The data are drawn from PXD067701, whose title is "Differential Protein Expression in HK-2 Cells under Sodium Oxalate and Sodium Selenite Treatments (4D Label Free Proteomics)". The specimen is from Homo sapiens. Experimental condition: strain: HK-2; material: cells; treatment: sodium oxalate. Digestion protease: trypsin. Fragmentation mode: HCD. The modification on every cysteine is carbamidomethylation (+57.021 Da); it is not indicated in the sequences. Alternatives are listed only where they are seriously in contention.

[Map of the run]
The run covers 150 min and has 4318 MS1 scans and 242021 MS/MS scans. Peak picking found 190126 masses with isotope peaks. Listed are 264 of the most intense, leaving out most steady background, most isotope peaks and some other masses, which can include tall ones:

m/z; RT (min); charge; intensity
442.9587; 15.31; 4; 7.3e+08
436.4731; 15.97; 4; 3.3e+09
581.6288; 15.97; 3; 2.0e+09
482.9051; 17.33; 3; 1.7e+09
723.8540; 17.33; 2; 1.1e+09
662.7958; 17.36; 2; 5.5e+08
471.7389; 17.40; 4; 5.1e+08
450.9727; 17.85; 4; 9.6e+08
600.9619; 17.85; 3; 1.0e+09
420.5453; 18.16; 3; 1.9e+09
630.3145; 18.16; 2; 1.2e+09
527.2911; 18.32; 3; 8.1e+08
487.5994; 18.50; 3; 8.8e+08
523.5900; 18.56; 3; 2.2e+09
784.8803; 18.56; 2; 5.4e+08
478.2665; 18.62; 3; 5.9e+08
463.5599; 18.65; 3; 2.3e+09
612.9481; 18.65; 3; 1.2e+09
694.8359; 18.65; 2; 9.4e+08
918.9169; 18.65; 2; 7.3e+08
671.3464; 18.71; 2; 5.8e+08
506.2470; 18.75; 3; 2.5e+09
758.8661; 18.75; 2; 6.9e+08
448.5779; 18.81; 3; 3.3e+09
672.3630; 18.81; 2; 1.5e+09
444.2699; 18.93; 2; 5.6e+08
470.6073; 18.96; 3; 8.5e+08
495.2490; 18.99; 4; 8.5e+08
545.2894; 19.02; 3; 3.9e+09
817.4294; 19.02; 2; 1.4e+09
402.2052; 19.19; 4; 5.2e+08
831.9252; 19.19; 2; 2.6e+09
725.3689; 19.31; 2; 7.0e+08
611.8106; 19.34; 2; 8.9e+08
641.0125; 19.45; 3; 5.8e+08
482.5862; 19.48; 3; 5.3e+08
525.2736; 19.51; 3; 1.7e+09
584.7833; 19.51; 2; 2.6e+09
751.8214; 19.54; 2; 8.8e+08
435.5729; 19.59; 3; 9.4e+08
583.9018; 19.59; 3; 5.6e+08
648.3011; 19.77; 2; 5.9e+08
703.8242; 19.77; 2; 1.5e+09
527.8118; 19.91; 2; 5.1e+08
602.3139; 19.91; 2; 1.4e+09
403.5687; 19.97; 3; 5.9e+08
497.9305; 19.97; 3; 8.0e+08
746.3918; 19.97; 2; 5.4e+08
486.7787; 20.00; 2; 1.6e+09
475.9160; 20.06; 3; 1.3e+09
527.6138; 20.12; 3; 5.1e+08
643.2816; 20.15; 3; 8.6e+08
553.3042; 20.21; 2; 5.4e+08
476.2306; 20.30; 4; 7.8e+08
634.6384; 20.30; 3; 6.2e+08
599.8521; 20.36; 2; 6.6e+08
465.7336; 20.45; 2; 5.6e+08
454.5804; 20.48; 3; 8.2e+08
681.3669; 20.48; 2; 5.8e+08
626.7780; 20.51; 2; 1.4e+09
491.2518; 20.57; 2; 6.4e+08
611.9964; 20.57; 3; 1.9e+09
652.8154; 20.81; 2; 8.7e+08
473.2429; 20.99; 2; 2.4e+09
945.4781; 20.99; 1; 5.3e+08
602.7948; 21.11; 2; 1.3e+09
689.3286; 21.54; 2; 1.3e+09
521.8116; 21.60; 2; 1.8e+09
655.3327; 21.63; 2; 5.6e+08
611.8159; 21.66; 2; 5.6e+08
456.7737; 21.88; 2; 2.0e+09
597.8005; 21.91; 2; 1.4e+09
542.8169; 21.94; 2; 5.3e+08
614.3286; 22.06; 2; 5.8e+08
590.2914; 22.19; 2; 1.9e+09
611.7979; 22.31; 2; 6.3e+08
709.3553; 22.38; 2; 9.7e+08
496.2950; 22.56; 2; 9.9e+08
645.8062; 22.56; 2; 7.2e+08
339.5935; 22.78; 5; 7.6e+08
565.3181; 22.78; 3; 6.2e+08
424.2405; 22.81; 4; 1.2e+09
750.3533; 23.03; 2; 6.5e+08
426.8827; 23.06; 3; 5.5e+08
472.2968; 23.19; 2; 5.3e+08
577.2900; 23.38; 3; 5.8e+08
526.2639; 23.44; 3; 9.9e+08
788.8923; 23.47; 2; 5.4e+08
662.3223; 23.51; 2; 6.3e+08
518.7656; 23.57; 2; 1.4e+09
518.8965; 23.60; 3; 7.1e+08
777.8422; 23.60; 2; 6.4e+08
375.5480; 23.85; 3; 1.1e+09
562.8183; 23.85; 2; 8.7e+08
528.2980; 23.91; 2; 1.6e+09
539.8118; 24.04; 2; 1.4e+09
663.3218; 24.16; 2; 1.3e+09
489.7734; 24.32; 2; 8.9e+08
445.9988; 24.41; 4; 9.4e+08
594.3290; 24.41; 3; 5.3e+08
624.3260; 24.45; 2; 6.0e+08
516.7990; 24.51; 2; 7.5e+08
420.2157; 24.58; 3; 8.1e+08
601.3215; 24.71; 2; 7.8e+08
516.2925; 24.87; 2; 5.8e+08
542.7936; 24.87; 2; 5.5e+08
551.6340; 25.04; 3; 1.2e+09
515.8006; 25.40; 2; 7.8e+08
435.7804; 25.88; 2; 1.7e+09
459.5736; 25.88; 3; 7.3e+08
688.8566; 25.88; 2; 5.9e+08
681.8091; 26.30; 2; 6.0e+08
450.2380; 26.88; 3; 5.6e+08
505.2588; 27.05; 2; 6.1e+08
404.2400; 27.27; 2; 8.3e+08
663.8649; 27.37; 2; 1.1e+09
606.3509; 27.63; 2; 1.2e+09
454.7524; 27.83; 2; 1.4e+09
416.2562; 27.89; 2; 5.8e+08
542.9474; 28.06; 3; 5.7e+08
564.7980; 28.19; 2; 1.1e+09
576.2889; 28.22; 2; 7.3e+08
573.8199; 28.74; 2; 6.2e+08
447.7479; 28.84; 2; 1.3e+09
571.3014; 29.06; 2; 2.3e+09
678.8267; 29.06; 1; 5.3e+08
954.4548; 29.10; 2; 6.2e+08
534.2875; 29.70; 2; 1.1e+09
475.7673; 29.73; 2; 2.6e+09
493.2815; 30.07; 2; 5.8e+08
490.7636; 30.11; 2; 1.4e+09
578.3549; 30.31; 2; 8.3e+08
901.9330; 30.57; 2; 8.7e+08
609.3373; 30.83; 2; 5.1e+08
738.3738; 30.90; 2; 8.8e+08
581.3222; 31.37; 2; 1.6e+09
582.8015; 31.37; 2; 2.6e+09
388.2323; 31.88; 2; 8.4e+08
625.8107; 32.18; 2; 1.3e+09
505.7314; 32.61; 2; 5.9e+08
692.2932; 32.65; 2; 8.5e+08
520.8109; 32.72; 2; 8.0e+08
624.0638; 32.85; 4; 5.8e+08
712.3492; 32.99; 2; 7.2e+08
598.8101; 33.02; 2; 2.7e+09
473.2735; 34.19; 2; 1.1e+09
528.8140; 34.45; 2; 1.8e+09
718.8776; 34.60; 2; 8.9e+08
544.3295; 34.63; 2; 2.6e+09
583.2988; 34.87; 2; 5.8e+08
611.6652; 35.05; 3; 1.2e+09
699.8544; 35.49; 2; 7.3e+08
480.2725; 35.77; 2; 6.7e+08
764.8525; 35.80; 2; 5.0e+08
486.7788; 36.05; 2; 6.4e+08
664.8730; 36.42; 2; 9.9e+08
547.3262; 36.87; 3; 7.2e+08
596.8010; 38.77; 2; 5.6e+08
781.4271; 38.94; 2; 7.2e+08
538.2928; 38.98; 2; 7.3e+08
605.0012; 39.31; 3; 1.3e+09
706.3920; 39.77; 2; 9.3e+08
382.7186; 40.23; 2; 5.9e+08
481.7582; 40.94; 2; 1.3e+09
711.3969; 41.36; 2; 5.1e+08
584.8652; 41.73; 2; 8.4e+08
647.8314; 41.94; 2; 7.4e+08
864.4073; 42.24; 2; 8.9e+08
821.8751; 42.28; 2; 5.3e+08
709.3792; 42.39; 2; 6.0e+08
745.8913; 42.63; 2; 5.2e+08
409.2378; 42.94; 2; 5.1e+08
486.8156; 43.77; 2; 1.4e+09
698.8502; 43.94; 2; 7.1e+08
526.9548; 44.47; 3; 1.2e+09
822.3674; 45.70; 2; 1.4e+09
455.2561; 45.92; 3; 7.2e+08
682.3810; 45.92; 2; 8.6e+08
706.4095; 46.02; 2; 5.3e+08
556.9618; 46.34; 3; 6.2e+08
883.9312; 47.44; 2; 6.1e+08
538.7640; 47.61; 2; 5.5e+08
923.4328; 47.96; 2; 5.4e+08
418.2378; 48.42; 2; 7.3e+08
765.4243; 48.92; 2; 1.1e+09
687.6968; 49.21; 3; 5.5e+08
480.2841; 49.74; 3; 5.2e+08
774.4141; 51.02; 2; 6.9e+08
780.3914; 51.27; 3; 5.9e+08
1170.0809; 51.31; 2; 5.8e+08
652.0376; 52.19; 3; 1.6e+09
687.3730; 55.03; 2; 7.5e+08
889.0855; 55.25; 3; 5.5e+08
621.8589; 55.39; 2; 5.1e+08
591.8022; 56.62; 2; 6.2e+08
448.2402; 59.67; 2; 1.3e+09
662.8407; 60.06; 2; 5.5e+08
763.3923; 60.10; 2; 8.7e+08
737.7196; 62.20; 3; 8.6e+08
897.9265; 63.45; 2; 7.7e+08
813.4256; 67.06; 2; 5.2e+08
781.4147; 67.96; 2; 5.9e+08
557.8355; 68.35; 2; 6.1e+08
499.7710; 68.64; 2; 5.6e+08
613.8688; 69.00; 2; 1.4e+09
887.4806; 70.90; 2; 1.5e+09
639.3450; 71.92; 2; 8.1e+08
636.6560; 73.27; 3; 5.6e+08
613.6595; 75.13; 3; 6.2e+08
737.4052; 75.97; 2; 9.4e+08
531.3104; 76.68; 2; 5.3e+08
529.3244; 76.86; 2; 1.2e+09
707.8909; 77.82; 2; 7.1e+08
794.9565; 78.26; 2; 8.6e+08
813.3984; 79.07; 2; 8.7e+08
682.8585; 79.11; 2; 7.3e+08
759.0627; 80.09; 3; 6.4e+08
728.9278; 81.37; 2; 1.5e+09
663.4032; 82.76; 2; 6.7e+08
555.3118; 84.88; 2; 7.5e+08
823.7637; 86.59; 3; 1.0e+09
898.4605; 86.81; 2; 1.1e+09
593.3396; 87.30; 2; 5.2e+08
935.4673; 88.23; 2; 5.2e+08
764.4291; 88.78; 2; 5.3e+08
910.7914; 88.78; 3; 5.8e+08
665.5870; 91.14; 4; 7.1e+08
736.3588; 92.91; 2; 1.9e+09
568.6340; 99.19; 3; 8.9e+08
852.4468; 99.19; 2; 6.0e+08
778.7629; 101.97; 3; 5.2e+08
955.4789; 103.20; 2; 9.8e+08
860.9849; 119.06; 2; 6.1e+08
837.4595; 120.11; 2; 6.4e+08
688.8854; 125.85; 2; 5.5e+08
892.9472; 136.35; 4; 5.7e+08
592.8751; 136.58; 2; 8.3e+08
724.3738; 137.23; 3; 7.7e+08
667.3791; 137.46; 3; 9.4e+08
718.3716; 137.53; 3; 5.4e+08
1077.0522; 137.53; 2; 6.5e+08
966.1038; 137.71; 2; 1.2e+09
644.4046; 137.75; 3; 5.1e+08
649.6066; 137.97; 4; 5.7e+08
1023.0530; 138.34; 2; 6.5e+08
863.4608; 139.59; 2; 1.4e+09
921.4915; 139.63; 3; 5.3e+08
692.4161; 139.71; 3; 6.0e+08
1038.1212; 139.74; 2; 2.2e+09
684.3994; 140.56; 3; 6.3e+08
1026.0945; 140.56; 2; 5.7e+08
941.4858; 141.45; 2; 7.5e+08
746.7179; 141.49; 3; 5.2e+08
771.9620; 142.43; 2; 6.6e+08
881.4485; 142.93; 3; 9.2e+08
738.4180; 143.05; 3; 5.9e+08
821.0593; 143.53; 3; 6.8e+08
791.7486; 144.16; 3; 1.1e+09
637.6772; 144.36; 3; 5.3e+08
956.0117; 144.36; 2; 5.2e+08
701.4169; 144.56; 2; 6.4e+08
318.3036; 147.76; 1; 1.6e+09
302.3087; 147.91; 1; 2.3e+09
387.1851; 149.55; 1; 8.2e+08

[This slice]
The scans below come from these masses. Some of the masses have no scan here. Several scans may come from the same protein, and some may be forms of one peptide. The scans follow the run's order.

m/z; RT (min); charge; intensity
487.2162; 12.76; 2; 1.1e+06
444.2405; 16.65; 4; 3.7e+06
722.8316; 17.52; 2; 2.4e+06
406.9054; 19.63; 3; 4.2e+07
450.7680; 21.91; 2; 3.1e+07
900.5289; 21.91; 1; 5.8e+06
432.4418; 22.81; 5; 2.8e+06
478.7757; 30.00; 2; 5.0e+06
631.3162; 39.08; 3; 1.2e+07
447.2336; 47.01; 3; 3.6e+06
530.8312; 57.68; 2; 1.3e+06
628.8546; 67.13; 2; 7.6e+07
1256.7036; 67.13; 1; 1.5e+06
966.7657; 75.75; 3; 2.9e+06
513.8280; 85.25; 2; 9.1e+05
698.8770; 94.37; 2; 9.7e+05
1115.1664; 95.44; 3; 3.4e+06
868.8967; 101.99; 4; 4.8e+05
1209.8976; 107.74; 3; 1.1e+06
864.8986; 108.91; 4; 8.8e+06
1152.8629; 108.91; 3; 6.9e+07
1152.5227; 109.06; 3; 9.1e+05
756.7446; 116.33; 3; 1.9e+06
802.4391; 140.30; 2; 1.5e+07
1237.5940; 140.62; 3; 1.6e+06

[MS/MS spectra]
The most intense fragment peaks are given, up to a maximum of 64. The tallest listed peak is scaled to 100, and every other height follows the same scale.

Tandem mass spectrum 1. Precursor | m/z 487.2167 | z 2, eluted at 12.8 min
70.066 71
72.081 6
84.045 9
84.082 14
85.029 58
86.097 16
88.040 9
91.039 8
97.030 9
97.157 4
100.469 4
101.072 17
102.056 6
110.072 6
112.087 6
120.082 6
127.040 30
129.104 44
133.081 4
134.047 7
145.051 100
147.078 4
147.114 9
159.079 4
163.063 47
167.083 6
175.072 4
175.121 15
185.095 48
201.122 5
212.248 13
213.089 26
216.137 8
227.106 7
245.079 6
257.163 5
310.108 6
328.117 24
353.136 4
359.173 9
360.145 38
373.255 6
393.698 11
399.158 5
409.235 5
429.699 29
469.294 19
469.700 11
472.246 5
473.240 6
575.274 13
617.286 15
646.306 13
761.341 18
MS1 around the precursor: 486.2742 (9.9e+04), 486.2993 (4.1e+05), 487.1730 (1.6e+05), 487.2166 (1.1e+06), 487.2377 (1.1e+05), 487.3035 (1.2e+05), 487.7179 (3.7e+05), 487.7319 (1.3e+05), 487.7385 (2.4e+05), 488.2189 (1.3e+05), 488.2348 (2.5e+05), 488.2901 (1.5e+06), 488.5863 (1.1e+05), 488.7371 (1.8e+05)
Suggested sequence: DPDASKPED
Conf.: 99%
Protein: Calreticulin (CALR, P27797)
Ions assigned:
- 70.066: imm(P)
- 84.045: imm(E-H2O)
- 84.082: imm(K-NH3)
- 88.040: a1
- 102.056: imm(E)
- 134.047: y1
- 185.095: a2
- 213.089: b2
- 245.079: y2-H2O
- 310.108: b3-H2O
- 328.117: b3
- 360.145: y3
- 399.158: b4
- 429.699: y8(2+)
- 575.274: y5
- 646.306: y6
- 761.341: y7

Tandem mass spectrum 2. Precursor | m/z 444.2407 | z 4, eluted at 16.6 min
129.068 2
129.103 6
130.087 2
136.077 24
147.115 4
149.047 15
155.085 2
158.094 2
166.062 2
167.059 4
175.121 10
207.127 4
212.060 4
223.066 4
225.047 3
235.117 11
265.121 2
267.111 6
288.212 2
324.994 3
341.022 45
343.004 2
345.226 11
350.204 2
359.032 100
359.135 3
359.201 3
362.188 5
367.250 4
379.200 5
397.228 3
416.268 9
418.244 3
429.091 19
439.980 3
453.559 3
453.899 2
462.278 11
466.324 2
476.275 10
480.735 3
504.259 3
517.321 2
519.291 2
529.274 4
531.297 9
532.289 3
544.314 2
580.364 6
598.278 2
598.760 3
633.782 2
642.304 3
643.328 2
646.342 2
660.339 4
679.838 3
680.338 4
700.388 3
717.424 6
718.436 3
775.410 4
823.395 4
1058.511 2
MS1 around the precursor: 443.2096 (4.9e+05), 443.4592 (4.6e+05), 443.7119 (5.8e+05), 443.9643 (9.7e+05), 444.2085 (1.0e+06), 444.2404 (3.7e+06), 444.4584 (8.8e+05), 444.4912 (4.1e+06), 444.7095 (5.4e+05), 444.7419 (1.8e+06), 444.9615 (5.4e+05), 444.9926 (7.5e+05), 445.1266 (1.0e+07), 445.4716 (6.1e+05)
Suggested sequence: RPIVNHPHYEDAGLR
Conf.: 99%
Protein: Protein C-mannosyl-transferase DPY19L1 (DPY19L1, Q2PZI1)
Ions assigned:
- 136.077: imm(Y)
- 158.094: y1-NH3
- 175.121: y1
- 288.212: y2
- 345.226: y3
- 350.204: b6-H2O(2+)
- 367.250: b3
- 416.268: y4
- 439.980: prec-NH3(4+)
- 453.559: b11(3+)
- 466.324: b4
- 476.275: b8(2+)
- 480.735: y8(2+)
- 531.297: y5
- 580.364: b5
- 660.339: y6
- 679.838: b11(2+)
- 680.338: b11(2+) 13C
- 700.388: b6-NH3
- 717.424: b6
- 823.395: y7

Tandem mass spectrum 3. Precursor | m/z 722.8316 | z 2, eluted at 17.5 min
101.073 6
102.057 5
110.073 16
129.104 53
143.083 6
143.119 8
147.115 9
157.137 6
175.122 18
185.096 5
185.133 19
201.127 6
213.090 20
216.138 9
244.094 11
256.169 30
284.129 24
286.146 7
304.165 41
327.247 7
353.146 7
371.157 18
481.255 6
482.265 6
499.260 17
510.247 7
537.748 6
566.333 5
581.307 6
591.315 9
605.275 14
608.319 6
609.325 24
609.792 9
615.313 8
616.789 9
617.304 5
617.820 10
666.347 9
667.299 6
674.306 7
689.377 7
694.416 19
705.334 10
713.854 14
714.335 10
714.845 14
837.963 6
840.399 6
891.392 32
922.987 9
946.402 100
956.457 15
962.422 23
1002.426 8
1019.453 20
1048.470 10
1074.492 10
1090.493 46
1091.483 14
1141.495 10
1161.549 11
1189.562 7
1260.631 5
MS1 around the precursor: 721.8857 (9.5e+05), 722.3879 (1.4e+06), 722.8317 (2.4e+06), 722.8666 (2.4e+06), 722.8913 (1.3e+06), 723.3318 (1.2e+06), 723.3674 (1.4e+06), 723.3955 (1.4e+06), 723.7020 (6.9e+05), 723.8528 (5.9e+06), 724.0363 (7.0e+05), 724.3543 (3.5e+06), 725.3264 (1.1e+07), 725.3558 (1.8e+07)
Suggested sequence: PDASKPEDWDER
Conf.: 99%
Protein: Calreticulin (CALR, P27797)
Ions assigned:
- 102.057: imm(E)
- 175.122: y1
- 185.096: a2
- 213.090: b2
- 284.129: b3
- 304.165: y2
- 353.146: b4-H2O
- 371.157: b4
- 499.260: b5
- 537.748: y8(2+)
- 605.275: y4
- 616.789: y10(2+)
- 674.306: y11(2+)
- 946.402: y7
- 1074.492: y8
- 1141.495: b10

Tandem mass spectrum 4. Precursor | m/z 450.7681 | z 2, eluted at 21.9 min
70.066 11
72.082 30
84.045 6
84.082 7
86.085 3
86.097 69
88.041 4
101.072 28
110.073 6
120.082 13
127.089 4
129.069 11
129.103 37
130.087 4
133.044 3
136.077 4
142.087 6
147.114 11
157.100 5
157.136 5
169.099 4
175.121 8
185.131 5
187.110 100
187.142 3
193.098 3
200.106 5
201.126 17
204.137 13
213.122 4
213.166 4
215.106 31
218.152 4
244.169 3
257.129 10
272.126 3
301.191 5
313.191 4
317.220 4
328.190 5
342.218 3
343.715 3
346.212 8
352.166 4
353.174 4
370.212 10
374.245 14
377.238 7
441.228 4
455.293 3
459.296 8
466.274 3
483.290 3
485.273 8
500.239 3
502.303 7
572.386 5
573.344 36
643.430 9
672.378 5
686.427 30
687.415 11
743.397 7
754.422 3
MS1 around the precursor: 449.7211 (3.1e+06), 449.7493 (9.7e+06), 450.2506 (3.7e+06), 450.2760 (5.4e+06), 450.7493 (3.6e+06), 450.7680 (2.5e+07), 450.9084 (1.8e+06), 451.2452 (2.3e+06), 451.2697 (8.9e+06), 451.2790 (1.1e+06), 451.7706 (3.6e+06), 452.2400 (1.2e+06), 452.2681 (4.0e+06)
Suggested sequence: DVIAQGIGK
Conf.: 99%
Protein: Large ribosomal subunit protein P2 (RPLP2, P05387)
Ions assigned:
- 72.082: imm(V)
- 84.045: imm(Q-NH3)
- 84.082: imm(K-NH3)
- 86.097: imm(L/I)
- 88.041: a1
- 101.072: imm(Q)
- 129.103: y1-H2O
- 130.087: y1-NH3
- 147.114: y1
- 157.136: int(IA-CO)
- 185.131: int(IA)
- 187.110: a2
- 200.106: int(AQ)
- 204.137: y2
- 215.106: b2
- 257.129: int(AQG)
- 313.191: int(IAQ)
- 317.220: y3
- 328.190: b3
- 343.715: y7(2+)
- 370.212: int(IAQG)
- 374.245: y4
- 485.273: y5-NH3
- 502.303: y5
- 573.344: y6
- 686.427: y7
- 754.422: b8

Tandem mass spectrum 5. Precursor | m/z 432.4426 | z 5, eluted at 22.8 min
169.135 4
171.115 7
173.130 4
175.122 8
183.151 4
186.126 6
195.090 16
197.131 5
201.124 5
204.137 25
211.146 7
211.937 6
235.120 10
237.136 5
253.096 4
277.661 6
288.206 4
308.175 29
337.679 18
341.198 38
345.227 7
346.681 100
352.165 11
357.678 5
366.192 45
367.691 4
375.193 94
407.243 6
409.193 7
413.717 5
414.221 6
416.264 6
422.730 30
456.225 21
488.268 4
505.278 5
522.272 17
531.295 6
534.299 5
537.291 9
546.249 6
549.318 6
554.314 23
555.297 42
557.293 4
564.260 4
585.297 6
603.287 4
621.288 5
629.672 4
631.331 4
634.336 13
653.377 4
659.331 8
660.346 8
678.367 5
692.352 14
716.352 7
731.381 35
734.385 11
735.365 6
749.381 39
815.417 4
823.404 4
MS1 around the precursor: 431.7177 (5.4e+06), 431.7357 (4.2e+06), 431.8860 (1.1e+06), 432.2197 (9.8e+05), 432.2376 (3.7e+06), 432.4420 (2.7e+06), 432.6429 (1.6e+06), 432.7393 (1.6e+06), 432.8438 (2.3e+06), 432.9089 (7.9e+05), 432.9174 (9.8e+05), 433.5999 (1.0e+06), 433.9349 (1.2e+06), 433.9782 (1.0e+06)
Compared with scan 2, the neutral mass is about 384.24 Da heavier. The peaks in common include that scan's y1, y2, y3, y4, y5, y6 and y7.
Suggested sequence: LSALRPIVNHPHYEDAGLR
Conf.: 90%
Protein: Protein C-mannosyl-transferase DPY19L1 (DPY19L1, Q2PZI1)
Ions assigned:
- 173.130: a2
- 175.122: y1
- 201.124: b2
- 288.206: y2
- 345.227: y3
- 416.264: y4
- 531.295: y5
- 629.672: y16(3+)
- 660.346: y6
- 823.404: y7

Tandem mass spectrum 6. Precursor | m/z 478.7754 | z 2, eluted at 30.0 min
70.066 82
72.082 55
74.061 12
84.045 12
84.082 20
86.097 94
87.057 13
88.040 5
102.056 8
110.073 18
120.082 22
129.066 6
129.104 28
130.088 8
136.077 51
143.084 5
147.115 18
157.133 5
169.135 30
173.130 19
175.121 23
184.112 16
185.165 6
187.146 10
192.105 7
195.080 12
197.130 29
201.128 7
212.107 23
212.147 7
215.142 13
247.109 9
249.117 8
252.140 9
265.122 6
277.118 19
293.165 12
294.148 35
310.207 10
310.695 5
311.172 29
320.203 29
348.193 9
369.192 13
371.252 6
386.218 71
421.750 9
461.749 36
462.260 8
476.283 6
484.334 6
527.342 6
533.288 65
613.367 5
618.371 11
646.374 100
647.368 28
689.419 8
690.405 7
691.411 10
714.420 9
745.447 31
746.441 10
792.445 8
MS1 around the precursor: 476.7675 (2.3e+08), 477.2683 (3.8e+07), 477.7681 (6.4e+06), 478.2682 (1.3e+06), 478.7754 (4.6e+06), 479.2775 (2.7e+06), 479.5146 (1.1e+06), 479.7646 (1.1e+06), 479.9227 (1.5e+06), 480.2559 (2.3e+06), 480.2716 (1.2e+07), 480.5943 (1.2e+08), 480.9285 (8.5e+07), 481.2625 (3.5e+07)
Suggested sequence: NPVLFPNR
Conf.: 99%
Protein: Transmembrane protein 70, mitochondrial (TMEM70, Q9BUB7)
Ions assigned:
- 70.066: imm(P)
- 72.082: imm(V)
- 86.097: imm(L/I)
- 87.057: a1
- 120.082: imm(F)
- 169.135: int(PV-CO)
- 175.121: y1
- 184.112: a2
- 195.080: b2-NH3
- 197.130: int(PV)
- 212.107: b2
- 293.165: b3-H2O
- 294.148: b3-NH3
- 311.172: b3
- 369.192: y3-NH3
- 386.218: y3
- 421.750: y7(2+)
- 533.288: y4
- 646.374: y5
- 745.447: y6

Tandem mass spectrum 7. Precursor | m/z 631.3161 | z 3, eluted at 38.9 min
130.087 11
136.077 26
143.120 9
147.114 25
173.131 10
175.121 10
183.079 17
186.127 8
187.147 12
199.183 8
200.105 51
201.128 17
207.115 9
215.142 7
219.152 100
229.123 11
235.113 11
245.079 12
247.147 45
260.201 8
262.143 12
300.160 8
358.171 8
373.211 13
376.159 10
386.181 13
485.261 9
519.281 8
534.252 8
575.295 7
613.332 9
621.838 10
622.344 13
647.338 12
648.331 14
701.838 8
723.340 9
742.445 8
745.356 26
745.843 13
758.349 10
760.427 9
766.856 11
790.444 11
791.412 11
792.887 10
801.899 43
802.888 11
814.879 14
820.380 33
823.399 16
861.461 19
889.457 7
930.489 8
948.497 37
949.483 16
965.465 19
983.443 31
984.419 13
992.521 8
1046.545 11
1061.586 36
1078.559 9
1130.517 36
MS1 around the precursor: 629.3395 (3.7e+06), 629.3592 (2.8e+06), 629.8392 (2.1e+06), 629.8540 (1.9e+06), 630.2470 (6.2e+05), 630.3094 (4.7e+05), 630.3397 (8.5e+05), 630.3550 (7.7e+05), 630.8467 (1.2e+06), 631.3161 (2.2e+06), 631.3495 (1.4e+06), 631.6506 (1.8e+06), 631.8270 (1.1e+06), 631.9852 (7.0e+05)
Suggested sequence: FVLSSGK[Carbamyl]FYGDEEKDK
Conf.: 80%
Other possibilities: none of these (confidence 20%)
Protein: Calreticulin (CALR, P27797), if the peptide is right
Ions assigned:
- 130.087: y1-NH3
- 136.077: imm(Y)
- 147.114: y1
- 219.152: a2
- 247.147: b2
- 262.143: y2
- 373.211: y3-NH3
- 519.281: y4
- 648.331: y5
- 723.340: y12(2+)
- 758.349: y13-NH3(2+)
- 766.856: y13(2+)
- 814.879: y14-NH3(2+)
- 820.380: y7
- 823.399: y14(2+)
- 983.443: y8
- 1130.517: y9

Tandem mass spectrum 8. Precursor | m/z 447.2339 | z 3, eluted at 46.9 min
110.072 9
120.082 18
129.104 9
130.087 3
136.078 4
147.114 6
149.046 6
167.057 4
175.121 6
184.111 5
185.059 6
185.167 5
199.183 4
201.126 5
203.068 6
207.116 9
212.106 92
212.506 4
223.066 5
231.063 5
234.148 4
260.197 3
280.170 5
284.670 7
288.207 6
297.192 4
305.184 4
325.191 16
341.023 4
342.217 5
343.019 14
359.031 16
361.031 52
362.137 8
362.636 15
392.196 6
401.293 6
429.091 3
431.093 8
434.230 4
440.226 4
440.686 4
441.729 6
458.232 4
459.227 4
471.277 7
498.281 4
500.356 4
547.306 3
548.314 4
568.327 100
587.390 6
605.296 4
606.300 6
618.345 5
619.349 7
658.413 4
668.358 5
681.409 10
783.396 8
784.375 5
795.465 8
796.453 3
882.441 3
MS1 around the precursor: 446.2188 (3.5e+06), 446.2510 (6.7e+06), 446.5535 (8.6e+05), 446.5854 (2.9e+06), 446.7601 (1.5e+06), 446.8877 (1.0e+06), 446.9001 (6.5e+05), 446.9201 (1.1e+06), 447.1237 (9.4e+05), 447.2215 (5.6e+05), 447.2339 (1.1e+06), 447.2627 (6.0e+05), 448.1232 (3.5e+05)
Suggested sequence: TENLVDSSVTFK
Conf.: 45%
Other possibilities: LEQYTSAIEGTK (confidence 15%); none of these (confidence 40%)
Protein: Vesicle-associated membrane protein 7 (VAMP7, P51809), if the peptide is right
Ions assigned under the best match:
- 120.082: imm(F)
- 129.104: y1-H2O
- 130.087: y1-NH3
- 147.114: y1
- 392.196: y7(2+)
- 441.729: y8(2+)
- 458.232: b4
- 498.281: y9(2+)
- 668.358: y6
- 783.396: y7
- 882.441: y8

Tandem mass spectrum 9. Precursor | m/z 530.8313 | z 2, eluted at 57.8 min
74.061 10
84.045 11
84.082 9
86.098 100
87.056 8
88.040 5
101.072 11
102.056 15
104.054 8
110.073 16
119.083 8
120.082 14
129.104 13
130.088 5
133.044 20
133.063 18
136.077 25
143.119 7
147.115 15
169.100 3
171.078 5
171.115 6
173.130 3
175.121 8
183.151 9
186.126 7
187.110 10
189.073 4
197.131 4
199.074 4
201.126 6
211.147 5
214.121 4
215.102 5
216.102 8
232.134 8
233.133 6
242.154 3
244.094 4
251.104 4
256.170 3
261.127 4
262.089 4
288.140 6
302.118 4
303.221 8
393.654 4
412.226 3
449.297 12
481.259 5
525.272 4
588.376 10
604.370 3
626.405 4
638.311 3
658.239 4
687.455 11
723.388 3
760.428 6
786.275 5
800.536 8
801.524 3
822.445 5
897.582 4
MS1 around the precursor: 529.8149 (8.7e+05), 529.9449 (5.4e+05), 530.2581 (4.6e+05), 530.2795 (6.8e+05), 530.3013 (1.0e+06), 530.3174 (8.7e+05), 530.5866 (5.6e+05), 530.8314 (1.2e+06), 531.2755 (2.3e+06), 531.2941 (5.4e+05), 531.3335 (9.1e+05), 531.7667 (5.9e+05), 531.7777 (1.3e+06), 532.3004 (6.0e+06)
Suggested sequence: YPLVINTLK
Conf.: 60%
Other possibilities: none of these (confidence 40%)
Protein: Protein C-mannosyl-transferase DPY19L1 (DPY19L1, Q2PZI1), if the peptide is right
Ions assigned:
- 74.061: imm(T)
- 84.082: imm(K-NH3)
- 86.098: imm(L/I)
- 87.056: imm(N)
- 129.104: y1-H2O
- 130.088: y1-NH3
- 136.077: imm(Y)
- 147.115: y1
- 233.133: a2
- 261.127: b2
- 449.297: y8(2+)
- 588.376: y5
- 687.455: y6
- 800.536: y7
- 897.582: y8

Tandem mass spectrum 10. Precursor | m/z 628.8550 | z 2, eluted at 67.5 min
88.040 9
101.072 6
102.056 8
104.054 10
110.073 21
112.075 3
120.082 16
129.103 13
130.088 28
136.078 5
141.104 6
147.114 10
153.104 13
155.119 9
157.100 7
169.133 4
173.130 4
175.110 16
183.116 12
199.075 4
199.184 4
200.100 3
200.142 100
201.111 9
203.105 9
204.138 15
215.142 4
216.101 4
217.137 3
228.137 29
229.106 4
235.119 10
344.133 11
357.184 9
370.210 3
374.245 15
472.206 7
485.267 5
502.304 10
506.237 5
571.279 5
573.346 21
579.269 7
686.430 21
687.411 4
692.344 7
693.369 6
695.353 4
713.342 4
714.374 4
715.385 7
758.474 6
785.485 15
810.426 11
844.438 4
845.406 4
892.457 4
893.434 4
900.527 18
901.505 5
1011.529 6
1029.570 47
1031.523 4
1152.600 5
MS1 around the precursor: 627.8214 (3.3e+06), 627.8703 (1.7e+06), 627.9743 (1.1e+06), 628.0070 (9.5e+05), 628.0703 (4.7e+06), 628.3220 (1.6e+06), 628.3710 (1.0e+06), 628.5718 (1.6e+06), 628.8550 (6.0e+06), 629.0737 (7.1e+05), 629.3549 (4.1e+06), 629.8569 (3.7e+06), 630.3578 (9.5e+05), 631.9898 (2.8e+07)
Compared with scan 4, the neutral mass is about 356.17 Da heavier. Shared peaks include scan 4's y1, y2, y4, y5, y6 and y7. Moved by the same mass: that scan's b2 to 571.279 (b5 here).
Suggested sequence: NIEDVIAQGIGK
Conf.: 99%
Protein: Large ribosomal subunit protein P2 (RPLP2, P05387)
Ions assigned:
- 88.040: imm(D)
- 101.072: imm(Q)
- 102.056: imm(E)
- 129.103: y1-H2O
- 130.088: y1-NH3
- 147.114: y1
- 200.142: a2
- 204.138: y2
- 228.137: b2
- 357.184: b3
- 370.210: int(IAQG)
- 374.245: y4
- 472.206: b4
- 502.304: y5
- 571.279: b5
- 573.346: y6
- 686.430: y7
- 900.527: y9
- 1029.570: y10

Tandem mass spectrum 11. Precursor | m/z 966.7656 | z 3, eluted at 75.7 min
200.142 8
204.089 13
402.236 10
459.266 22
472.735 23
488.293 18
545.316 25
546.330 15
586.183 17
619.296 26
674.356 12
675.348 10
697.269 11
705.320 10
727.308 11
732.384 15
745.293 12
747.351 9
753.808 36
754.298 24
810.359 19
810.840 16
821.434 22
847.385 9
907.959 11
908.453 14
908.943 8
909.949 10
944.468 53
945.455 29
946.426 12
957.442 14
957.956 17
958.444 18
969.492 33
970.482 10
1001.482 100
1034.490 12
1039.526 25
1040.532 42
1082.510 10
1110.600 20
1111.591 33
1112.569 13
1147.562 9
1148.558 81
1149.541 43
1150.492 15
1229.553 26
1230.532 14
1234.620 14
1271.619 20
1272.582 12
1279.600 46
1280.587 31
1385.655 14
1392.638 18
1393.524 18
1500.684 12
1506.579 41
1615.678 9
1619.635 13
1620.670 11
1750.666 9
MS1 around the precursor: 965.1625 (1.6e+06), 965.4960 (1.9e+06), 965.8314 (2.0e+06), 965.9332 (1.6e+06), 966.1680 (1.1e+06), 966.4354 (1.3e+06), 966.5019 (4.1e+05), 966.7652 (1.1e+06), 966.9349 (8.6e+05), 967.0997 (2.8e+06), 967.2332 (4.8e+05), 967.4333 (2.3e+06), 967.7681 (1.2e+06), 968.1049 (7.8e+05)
Suggested sequence: LDQTDMHGDSEYNIMFGPDICGPGTK
Conf.: 90%
Protein: Calreticulin (CALR, P27797)
Ions assigned:
- 402.236: y4
- 459.266: y5
- 472.735: y9(2+)
- 619.296: y6
- 732.384: y7
- 745.293: b13-NH3(2+)
- 753.808: b13(2+)
- 810.359: b14(2+)
- 847.385: y8
- 944.468: y9
- 1001.482: y10
- 1148.558: y11
- 1279.600: y12
- 1506.579: b13
- 1619.635: b14

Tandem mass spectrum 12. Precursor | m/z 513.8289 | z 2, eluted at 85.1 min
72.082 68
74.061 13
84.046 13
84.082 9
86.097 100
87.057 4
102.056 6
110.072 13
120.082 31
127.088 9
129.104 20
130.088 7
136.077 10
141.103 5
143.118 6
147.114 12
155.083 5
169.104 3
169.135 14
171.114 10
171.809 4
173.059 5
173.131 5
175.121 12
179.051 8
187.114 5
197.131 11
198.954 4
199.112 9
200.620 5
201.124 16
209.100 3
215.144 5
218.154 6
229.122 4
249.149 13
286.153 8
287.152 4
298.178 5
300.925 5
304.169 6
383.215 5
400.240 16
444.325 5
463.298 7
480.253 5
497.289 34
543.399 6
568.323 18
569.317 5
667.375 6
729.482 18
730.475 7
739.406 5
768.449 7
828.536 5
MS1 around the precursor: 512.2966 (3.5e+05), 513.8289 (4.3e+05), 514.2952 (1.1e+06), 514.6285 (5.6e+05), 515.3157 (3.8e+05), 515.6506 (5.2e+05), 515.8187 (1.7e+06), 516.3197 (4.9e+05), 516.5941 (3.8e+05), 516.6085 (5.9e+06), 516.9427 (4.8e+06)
Suggested sequence: TPVWVLIAK
Conf.: 85%
Other possibilities: none of these (confidence 15%)
Protein: Solute carrier family 41 member 3 (SLC41A3, Q96GZ6)
Ions assigned:
- 72.082: imm(V)
- 74.061: a1
- 84.082: imm(K-NH3)
- 86.097: imm(L/I)
- 129.104: y1-H2O
- 130.088: y1-NH3
- 147.114: y1
- 169.135: int(PV-CO)
- 171.114: a2
- 197.131: int(PV)
- 199.112: b2
- 201.124: y2-NH3
- 218.154: y2
- 298.178: b3
- 383.215: int(PVW)
- 444.325: y4
- 463.298: y8(2+)
- 543.399: y5
- 729.482: y6
- 828.536: y7

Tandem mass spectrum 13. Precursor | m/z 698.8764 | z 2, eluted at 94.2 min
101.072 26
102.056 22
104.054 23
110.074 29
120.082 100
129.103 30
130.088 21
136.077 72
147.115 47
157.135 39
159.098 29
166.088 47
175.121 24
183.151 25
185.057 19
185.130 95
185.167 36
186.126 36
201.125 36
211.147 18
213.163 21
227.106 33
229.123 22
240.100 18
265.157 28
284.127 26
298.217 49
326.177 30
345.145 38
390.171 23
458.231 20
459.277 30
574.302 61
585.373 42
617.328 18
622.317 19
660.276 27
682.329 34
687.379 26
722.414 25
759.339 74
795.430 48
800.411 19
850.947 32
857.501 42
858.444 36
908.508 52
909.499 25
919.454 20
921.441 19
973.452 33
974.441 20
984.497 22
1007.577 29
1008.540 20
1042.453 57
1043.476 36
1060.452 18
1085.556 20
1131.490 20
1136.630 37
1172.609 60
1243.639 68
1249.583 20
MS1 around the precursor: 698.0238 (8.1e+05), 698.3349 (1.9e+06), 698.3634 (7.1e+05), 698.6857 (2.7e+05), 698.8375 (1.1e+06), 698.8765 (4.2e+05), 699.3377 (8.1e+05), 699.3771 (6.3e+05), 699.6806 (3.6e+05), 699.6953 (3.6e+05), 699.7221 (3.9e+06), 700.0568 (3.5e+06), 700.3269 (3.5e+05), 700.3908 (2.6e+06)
Suggested sequence: YPEVILASWYR
Conf.: 99%
Protein: Protein C-mannosyl-transferase DPY19L1 (DPY19L1, Q2PZI1)
Ions assigned:
- 102.056: imm(E)
- 136.077: imm(Y)
- 175.121: y1
- 390.171: b3
- 617.328: y10(2+)
- 682.329: y5
- 795.430: y6
- 908.508: y7
- 1007.577: y8
- 1136.630: y9

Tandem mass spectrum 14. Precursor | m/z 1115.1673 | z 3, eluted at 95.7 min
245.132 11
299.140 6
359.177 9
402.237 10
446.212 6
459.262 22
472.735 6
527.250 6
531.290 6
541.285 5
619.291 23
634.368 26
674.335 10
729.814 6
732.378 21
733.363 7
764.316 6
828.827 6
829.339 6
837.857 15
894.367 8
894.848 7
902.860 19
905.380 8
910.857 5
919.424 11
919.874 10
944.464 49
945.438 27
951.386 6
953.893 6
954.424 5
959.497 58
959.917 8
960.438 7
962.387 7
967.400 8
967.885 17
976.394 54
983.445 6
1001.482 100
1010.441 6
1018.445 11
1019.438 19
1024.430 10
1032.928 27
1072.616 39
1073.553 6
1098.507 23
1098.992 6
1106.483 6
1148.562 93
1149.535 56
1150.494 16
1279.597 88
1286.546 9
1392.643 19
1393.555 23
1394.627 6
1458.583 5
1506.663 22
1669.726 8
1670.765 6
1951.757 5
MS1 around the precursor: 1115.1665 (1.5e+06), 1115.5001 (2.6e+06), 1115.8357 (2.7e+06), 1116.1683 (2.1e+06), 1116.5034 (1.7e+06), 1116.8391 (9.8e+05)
Compared with scan 11, this peptide measures about 445.21 Da heavier. Shared peaks include scan 11's y5, y6, y7, y9, y9(2+), y10, y11 and y12. Moved by the same mass, divided by the ion's charge: that scan's b13 to 1951.757 (b17 here), b13(2+) to 976.394 (b17(2+) here).
Suggested sequence: FPNSLDQTDMHGDSEYNIMFGPDICGPGTK
Conf.: 90%
Protein: Calreticulin (CALR, P27797)
Ions assigned:
- 245.132: b2
- 299.140: int(PNS)
- 359.177: b3
- 402.237: y4
- 446.212: b4
- 459.262: y5
- 472.735: y9(2+)
- 527.250: int(PNSLD)
- 541.285: b5-H2O
- 619.291: y6
- 729.814: b13(2+)
- 732.378: y7
- 764.316: b14-H2O(2+)
- 828.827: b15-H2O(2+)
- 829.339: b15-NH3(2+)
- 837.857: b15(2+)
- 910.857: b16-NH3(2+)
- 944.464: y9
- 967.400: b17-H2O(2+)
- 967.885: b17-NH3(2+)
- 976.394: b17(2+)
- 983.445: y10-H2O
- 1001.482: y10
- 1018.445: b9
- 1024.430: b18-NH3(2+)
- 1032.928: b18(2+)
- 1148.562: y11
- 1279.597: y12
- 1286.546: b11
- 1392.643: y13
- 1458.583: b13
- 1951.757: b17

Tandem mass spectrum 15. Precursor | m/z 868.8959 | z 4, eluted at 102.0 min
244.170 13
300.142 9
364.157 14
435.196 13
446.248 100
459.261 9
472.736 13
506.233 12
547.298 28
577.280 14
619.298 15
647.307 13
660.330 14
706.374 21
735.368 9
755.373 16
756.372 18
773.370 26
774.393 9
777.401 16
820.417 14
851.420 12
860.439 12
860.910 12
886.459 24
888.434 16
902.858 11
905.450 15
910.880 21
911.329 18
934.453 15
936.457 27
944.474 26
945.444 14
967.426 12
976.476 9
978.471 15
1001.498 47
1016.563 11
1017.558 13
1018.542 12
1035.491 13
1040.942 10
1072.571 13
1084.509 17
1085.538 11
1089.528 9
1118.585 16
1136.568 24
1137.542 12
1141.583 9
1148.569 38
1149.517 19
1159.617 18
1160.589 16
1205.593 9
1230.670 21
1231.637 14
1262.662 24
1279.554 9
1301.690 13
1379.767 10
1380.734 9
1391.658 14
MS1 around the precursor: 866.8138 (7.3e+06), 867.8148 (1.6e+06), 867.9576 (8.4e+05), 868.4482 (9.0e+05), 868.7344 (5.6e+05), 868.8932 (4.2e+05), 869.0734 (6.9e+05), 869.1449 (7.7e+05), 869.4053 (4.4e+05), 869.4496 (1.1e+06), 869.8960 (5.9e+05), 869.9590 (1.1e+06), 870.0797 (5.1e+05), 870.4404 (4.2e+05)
Compared with scan 14, the neutral mass is about 129.07 Da heavier. Shared peaks include scan 14's y5, y6, y9, y9(2+), y10 and y11. Moved by the same mass, divided by the ion's charge: that scan's b17(2+) to 1040.942 (b18(2+) here).
Suggested sequence: LFPNSLDQTDM[Oxidation]HGDSEYNIMFGPDICGPGTK
Conf.: 50%
Other possibilities: LFPNSLDQTDMHGDSEYNIM[Oxidation]FGPDICGPGTK (confidence 10%); none of these (confidence 40%)
Protein: Calreticulin (CALR, P27797), if the peptide is right
Ions assigned under the best match:
- 459.261: y5
- 472.736: y9(2+)
- 619.298: y6
- 934.453: y17-H2O(2+)
- 944.474: y9
- 1001.498: y10
- 1040.942: b18(2+)
- 1148.569: y11
- 1279.554: y23(2+)

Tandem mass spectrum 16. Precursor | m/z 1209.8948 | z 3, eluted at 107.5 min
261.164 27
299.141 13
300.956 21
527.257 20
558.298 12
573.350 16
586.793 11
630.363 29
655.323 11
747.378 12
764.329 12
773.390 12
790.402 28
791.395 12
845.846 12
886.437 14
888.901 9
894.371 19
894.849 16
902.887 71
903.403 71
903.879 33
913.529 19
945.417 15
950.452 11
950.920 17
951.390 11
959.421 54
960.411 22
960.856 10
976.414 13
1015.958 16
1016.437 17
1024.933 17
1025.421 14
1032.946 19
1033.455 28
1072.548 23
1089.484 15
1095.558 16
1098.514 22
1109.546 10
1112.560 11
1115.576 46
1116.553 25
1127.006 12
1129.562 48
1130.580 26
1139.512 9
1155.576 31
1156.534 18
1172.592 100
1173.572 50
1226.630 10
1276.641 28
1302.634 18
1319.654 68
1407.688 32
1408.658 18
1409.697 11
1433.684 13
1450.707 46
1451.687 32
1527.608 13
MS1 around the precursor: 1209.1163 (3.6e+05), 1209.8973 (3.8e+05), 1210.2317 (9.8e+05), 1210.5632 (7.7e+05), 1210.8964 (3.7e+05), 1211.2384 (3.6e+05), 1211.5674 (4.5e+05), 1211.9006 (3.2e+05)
Suggested sequence: LFPNSLDQTDMHGDSEYNIMFGPDICGPGTK[Carbamyl]K
Conf.: 35%
Other possibilities: LFPNSLDQTDMHGDSEYNIMFGPDICGPGTKK[Carbamyl] (confidence 5%); none of these (confidence 60%)
Protein: Calreticulin (CALR, P27797), if the peptide is right
Ions assigned under the best match:
- 261.164: b2
- 299.141: int(PNS)
- 573.350: y5
- 586.793: y11(2+)
- 630.363: y6
- 773.390: y14-H2O(2+)
- 790.402: y7
- 886.437: y8-NH3
- 894.371: b16(2+)
- 1032.946: b18(2+)
- 1033.455: b18(2+) 13C
- 1089.484: b19(2+)
- 1098.514: y10-NH3
- 1115.576: y10
- 1155.576: y11-NH3
- 1172.592: y11
- 1302.634: y12-NH3
- 1319.654: y12
- 1433.684: y13-NH3
- 1450.707: y13

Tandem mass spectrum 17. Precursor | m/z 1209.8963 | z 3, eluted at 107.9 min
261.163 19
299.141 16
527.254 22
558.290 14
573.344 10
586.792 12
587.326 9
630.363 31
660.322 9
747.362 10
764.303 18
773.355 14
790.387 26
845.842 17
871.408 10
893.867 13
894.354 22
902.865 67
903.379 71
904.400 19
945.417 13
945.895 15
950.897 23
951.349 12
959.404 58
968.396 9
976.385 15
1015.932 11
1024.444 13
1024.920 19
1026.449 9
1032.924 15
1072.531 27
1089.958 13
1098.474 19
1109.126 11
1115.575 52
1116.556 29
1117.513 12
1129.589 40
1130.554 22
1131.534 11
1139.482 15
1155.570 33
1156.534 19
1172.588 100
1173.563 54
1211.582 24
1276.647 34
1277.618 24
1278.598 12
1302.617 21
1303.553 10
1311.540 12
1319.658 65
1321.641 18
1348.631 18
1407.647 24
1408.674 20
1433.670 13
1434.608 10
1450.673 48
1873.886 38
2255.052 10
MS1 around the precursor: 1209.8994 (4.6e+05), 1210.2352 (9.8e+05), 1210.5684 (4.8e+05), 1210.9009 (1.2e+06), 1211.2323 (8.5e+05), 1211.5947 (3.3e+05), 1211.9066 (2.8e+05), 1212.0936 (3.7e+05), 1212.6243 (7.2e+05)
Suggested sequence: LFPNSLDQTDMHGDSEYNIMFGPDICGPGTK[Carbamyl]K
Conf.: 35%
Other possibilities: none of these (confidence 65%)
Protein: Calreticulin (CALR, P27797), if the peptide is right
Ions assigned:
- 261.163: b2
- 558.290: y10(2+)
- 573.344: y5
- 586.792: y11(2+)
- 630.363: y6
- 660.322: y12(2+)
- 773.355: y7-NH3
- 790.387: y7
- 1024.444: b18-NH3(2+)
- 1032.924: b18(2+)
- 1115.575: y10
- 1131.534: b10
- 1155.570: y11-NH3
- 1172.588: y11
- 1302.617: y12-NH3
- 1319.658: y12
- 1433.670: y13-NH3
- 1450.673: y13

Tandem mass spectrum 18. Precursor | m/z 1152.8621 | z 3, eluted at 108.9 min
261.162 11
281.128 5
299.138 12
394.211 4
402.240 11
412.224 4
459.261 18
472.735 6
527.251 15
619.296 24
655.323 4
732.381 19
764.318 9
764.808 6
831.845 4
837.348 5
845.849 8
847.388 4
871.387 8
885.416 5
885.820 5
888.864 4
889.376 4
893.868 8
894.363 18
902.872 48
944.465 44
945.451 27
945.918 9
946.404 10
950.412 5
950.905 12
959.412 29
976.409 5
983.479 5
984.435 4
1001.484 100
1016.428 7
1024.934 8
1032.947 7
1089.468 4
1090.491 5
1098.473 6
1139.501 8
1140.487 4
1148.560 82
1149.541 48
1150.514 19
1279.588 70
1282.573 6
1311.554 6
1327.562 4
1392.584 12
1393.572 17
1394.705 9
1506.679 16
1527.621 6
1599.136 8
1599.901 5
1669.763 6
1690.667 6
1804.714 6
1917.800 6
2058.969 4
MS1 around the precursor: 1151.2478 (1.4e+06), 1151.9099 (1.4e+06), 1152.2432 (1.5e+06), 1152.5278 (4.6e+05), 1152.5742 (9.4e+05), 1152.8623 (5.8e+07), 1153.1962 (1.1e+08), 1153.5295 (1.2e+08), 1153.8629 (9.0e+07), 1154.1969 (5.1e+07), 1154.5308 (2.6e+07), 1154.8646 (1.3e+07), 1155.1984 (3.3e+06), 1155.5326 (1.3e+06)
Compared with scan 14, this peptide measures about 113.08 Da heavier. The peaks in common include that scan's y5, y6, y7, y9, y9(2+), y10, y11 and y12. Moved by the same mass, divided by the ion's charge: scan 14's b17(2+) to 1032.947 (b18(2+) here).
Suggested sequence: LFPNSLDQTDMHGDSEYNIMFGPDICGPGTK
Conf.: 90%
Protein: Calreticulin (CALR, P27797)
Ions assigned:
- 261.162: b2
- 281.128: int(PNS-H2O)
- 299.138: int(PNS)
- 402.240: y4
- 412.224: int(PNSL)
- 459.261: y5
- 472.735: y9(2+)
- 527.251: int(PNSLD)
- 619.296: y6
- 732.381: y7
- 944.465: y9
- 983.479: y10-H2O
- 1001.484: y10
- 1032.947: b18(2+)
- 1148.560: y11
- 1279.588: y12

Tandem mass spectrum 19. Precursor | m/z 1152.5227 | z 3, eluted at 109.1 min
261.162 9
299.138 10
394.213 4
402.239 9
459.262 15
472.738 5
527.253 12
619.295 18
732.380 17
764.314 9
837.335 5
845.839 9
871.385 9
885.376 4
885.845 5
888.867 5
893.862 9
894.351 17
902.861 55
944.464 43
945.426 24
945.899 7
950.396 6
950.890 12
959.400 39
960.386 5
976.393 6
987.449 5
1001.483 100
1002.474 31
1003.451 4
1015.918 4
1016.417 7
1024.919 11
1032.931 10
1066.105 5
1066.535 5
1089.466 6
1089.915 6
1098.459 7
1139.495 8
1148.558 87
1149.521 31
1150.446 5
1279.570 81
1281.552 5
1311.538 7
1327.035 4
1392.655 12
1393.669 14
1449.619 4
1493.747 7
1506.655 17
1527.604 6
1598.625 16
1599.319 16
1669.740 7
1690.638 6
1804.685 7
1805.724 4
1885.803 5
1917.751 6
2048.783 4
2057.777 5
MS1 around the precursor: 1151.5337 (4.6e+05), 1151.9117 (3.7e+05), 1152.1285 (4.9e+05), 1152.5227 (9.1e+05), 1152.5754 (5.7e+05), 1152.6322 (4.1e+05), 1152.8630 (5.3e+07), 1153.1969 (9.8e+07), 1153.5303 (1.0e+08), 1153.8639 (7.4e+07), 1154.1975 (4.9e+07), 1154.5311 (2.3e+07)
Suggested sequence: LFPN[Ammonia-loss]SLDQTDM[Oxidation]HGDSEYNIMFGPDICGPGTK
Conf.: 10%
Other possibilities: LFPN[Ammonia-loss]SLDQTDMHGDSEYNIM[Oxidation]FGPDICGPGTK (confidence 10%); LFPNSLDQ[Ammonia-loss]TDM[Oxidation]HGDSEYNIMFGPDICGPGTK (confidence 5%); LFPNSLDQTDM[Oxidation]HGDSEYN[Ammonia-loss]IMFGPDICGPGTK (confidence 5%); none of these (confidence 70%)
Protein: Calreticulin (CALR, P27797), if the peptide is right
Ions assigned under the best match:
- 261.162: b2
- 402.239: y4
- 459.262: y5
- 472.738: y9(2+)
- 619.295: y6
- 732.380: y7
- 885.376: b16-NH3(2+)
- 893.862: b16(2+)
- 944.464: y9
- 1001.483: y10
- 1089.466: y20-NH3(2+)
- 1148.558: y11
- 1279.570: y12
- 1392.655: y13
- 1393.669: y13 13C
- 1885.803: b17-CH4SO

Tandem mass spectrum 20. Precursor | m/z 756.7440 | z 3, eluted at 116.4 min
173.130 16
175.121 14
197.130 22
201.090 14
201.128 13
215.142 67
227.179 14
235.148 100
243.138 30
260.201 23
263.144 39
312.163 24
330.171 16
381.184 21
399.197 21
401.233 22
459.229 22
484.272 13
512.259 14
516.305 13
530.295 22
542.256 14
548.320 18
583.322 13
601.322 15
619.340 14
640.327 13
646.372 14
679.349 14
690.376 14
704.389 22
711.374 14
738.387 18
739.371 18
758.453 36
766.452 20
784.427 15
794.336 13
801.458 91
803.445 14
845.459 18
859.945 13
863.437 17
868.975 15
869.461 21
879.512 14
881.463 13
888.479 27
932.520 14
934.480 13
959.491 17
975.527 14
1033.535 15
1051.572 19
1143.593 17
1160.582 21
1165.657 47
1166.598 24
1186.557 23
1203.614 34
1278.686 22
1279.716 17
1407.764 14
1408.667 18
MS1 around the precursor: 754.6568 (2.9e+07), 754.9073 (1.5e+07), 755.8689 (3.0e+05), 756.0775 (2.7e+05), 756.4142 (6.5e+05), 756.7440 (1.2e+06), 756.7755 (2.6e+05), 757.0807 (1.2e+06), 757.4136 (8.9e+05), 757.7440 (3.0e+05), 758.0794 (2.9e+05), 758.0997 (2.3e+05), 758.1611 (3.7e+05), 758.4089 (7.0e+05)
Suggested sequence: YVASYLLAALGGNSSPSAKDIK[Carbamyl]
Conf.: 25%
Other possibilities: YVASYLLAALGGNSSPSAK[Carbamyl]DIK (confidence 15%); none of these (confidence 60%)
Protein: Large ribosomal subunit protein P2 (RPLP2, P05387), if the peptide is right
Ions assigned under the best match:
- 235.148: a2
- 263.144: b2
- 401.233: y7(2+)
- 679.349: b6-H2O
- 704.389: y6
- 784.427: y7-NH3
- 801.458: y7
- 888.479: y8
- 975.527: y9
- 1203.614: y12

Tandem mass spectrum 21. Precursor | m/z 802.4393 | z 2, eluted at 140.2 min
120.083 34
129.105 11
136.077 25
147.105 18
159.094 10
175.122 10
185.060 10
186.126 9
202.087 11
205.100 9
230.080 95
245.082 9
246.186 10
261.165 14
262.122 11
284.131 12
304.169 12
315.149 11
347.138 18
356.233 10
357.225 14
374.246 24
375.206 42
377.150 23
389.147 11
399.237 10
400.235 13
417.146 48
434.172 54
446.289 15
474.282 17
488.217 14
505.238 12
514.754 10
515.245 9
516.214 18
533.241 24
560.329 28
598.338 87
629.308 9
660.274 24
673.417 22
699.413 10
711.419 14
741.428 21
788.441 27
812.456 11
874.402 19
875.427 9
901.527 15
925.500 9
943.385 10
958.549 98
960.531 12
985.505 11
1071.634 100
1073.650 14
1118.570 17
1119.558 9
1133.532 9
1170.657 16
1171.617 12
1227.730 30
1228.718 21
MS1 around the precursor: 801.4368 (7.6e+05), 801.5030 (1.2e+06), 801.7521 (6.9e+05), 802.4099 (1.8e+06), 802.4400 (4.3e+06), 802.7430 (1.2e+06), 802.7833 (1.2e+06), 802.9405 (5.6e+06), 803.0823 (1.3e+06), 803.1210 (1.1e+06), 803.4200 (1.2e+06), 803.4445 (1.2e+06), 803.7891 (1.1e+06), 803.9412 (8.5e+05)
Suggested sequence: DNFGVLGLDLWQVK
Conf.: 99%
Protein: Calreticulin (CALR, P27797)
Ions assigned:
- 120.083: imm(F)
- 129.105: y1-H2O
- 159.094: imm(W)
- 202.087: a2
- 205.100: int(FG)
- 230.080: b2
- 246.186: y2
- 262.122: int(NF)
- 304.169: int(FGV)
- 315.149: int(WQ)
- 356.233: y3-H2O
- 357.225: y3-NH3
- 374.246: y3
- 377.150: b3
- 417.146: b4-NH3
- 434.172: b4
- 516.214: b5-NH3
- 533.241: b5
- 560.329: y4
- 629.308: b6-NH3
- 673.417: y5
- 788.441: y6
- 901.527: y7
- 958.549: y8
- 1071.634: y9
- 1227.730: y11

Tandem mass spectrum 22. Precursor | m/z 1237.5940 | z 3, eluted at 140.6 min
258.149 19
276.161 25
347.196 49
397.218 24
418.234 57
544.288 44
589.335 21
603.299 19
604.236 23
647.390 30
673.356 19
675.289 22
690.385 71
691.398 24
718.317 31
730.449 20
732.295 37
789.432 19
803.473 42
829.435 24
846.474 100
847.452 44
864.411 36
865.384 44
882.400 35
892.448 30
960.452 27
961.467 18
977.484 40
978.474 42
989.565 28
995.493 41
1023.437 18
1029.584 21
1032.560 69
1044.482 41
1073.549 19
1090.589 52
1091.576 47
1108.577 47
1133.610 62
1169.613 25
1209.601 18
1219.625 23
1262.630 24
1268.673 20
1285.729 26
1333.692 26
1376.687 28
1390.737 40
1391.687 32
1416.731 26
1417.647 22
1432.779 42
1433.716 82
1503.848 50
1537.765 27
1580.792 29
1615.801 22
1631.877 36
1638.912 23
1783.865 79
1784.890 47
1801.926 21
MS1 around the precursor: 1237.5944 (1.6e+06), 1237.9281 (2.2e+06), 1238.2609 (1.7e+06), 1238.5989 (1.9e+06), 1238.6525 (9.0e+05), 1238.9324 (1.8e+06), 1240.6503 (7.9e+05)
Suggested sequence: SGTIFDNFLITNDEAYAEEFGNETWGVTK[Carbamyl]AAEK
Conf.: 90%
Protein: Calreticulin (CALR, P27797)
Ions assigned:
- 258.149: y2-H2O
- 276.161: y2
- 347.196: y3
- 418.234: y4
- 589.335: y5
- 673.356: y6-NH3
- 690.385: y6
- 718.317: b7-NH3
- 829.435: y8-NH3
- 846.474: y8
- 864.411: b8-H2O
- 865.384: b8-NH3
- 882.400: b8
- 977.484: b9-H2O
- 978.474: b9-NH3
- 995.493: b9
- 1032.560: y9
- 1090.589: b10-H2O
- 1108.577: b10
- 1133.610: y10
- 1262.630: y11
- 1376.687: y12
- 1433.716: y13
- 1580.792: y14
- 1783.865: y31(2+)

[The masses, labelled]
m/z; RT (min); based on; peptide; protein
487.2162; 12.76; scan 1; DPDASKPED; CALR
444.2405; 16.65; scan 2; RPIVNHPHYEDAGLR; DPY19L1
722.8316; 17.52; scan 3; PDASKPEDWDER; CALR
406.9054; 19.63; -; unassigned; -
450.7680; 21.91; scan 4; DVIAQGIGK; RPLP2
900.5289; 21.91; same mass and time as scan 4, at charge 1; DVIAQGIGK; RPLP2
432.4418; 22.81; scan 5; LSALRPIVNHPHYEDAGLR; DPY19L1
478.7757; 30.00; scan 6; NPVLFPNR; TMEM70
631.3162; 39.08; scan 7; FVLSSGK[Carbamyl]FYGDEEKDK (uncertain); CALR, if the peptide is right
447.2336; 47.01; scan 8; TENLVDSSVTFK (only a guess); VAMP7, if the peptide is right
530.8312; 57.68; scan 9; YPLVINTLK (uncertain); DPY19L1, if the peptide is right
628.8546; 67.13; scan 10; NIEDVIAQGIGK; RPLP2
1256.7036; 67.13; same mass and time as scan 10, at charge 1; NIEDVIAQGIGK; RPLP2
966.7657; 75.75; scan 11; LDQTDMHGDSEYNIMFGPDICGPGTK; CALR
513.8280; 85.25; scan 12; TPVWVLIAK; SLC41A3
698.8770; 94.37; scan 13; YPEVILASWYR; DPY19L1
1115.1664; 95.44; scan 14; FPNSLDQTDMHGDSEYNIMFGPDICGPGTK; CALR
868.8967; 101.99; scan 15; LFPNSLDQTDM[Oxidation]HGDSEYNIMFGPDICGPGTK (uncertain); CALR, if the peptide is right
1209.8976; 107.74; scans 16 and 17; LFPNSLDQTDMHGDSEYNIMFGPDICGPGTK[Carbamyl]K (only a guess); CALR, if the peptide is right
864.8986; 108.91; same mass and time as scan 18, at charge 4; LFPNSLDQTDMHGDSEYNIMFGPDICGPGTK; CALR
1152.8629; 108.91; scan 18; LFPNSLDQTDMHGDSEYNIMFGPDICGPGTK; CALR
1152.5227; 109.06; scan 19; LFPN[Ammonia-loss]SLDQTDM[Oxidation]HGDSEYNIMFGPDICGPGTK (only a guess); CALR, if the peptide is right
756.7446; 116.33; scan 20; YVASYLLAALGGNSSPSAKDIK[Carbamyl] (only a guess); RPLP2, if the peptide is right
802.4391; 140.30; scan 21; DNFGVLGLDLWQVK; CALR
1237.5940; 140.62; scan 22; SGTIFDNFLITNDEAYAEEFGNETWGVTK[Carbamyl]AAEK; CALR

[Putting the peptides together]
- Scans 1, 3, 11, 14, 18, 21 and 22: 7 peptides of Calreticulin (CALR, P27797). These scans cover residues 112-142, 210-222 and 309-355 of its 417 residues. Scans 7, 15, 16, 17 and 19 may belong here too.
- Scans 2, 5 and 13: 3 peptides of Protein C-mannosyl-transferase DPY19L1 (DPY19L1, Q2PZI1). These scans cover residues 108-118 and 564-582 of its 675 residues. Scan 9 may belong here too.
- Scans 4 and 10: 2 peptides of Large ribosomal subunit protein P2 (RPLP2, P05387). These scans cover residues 50-61 of its 115 residues. Scan 20 may belong here too.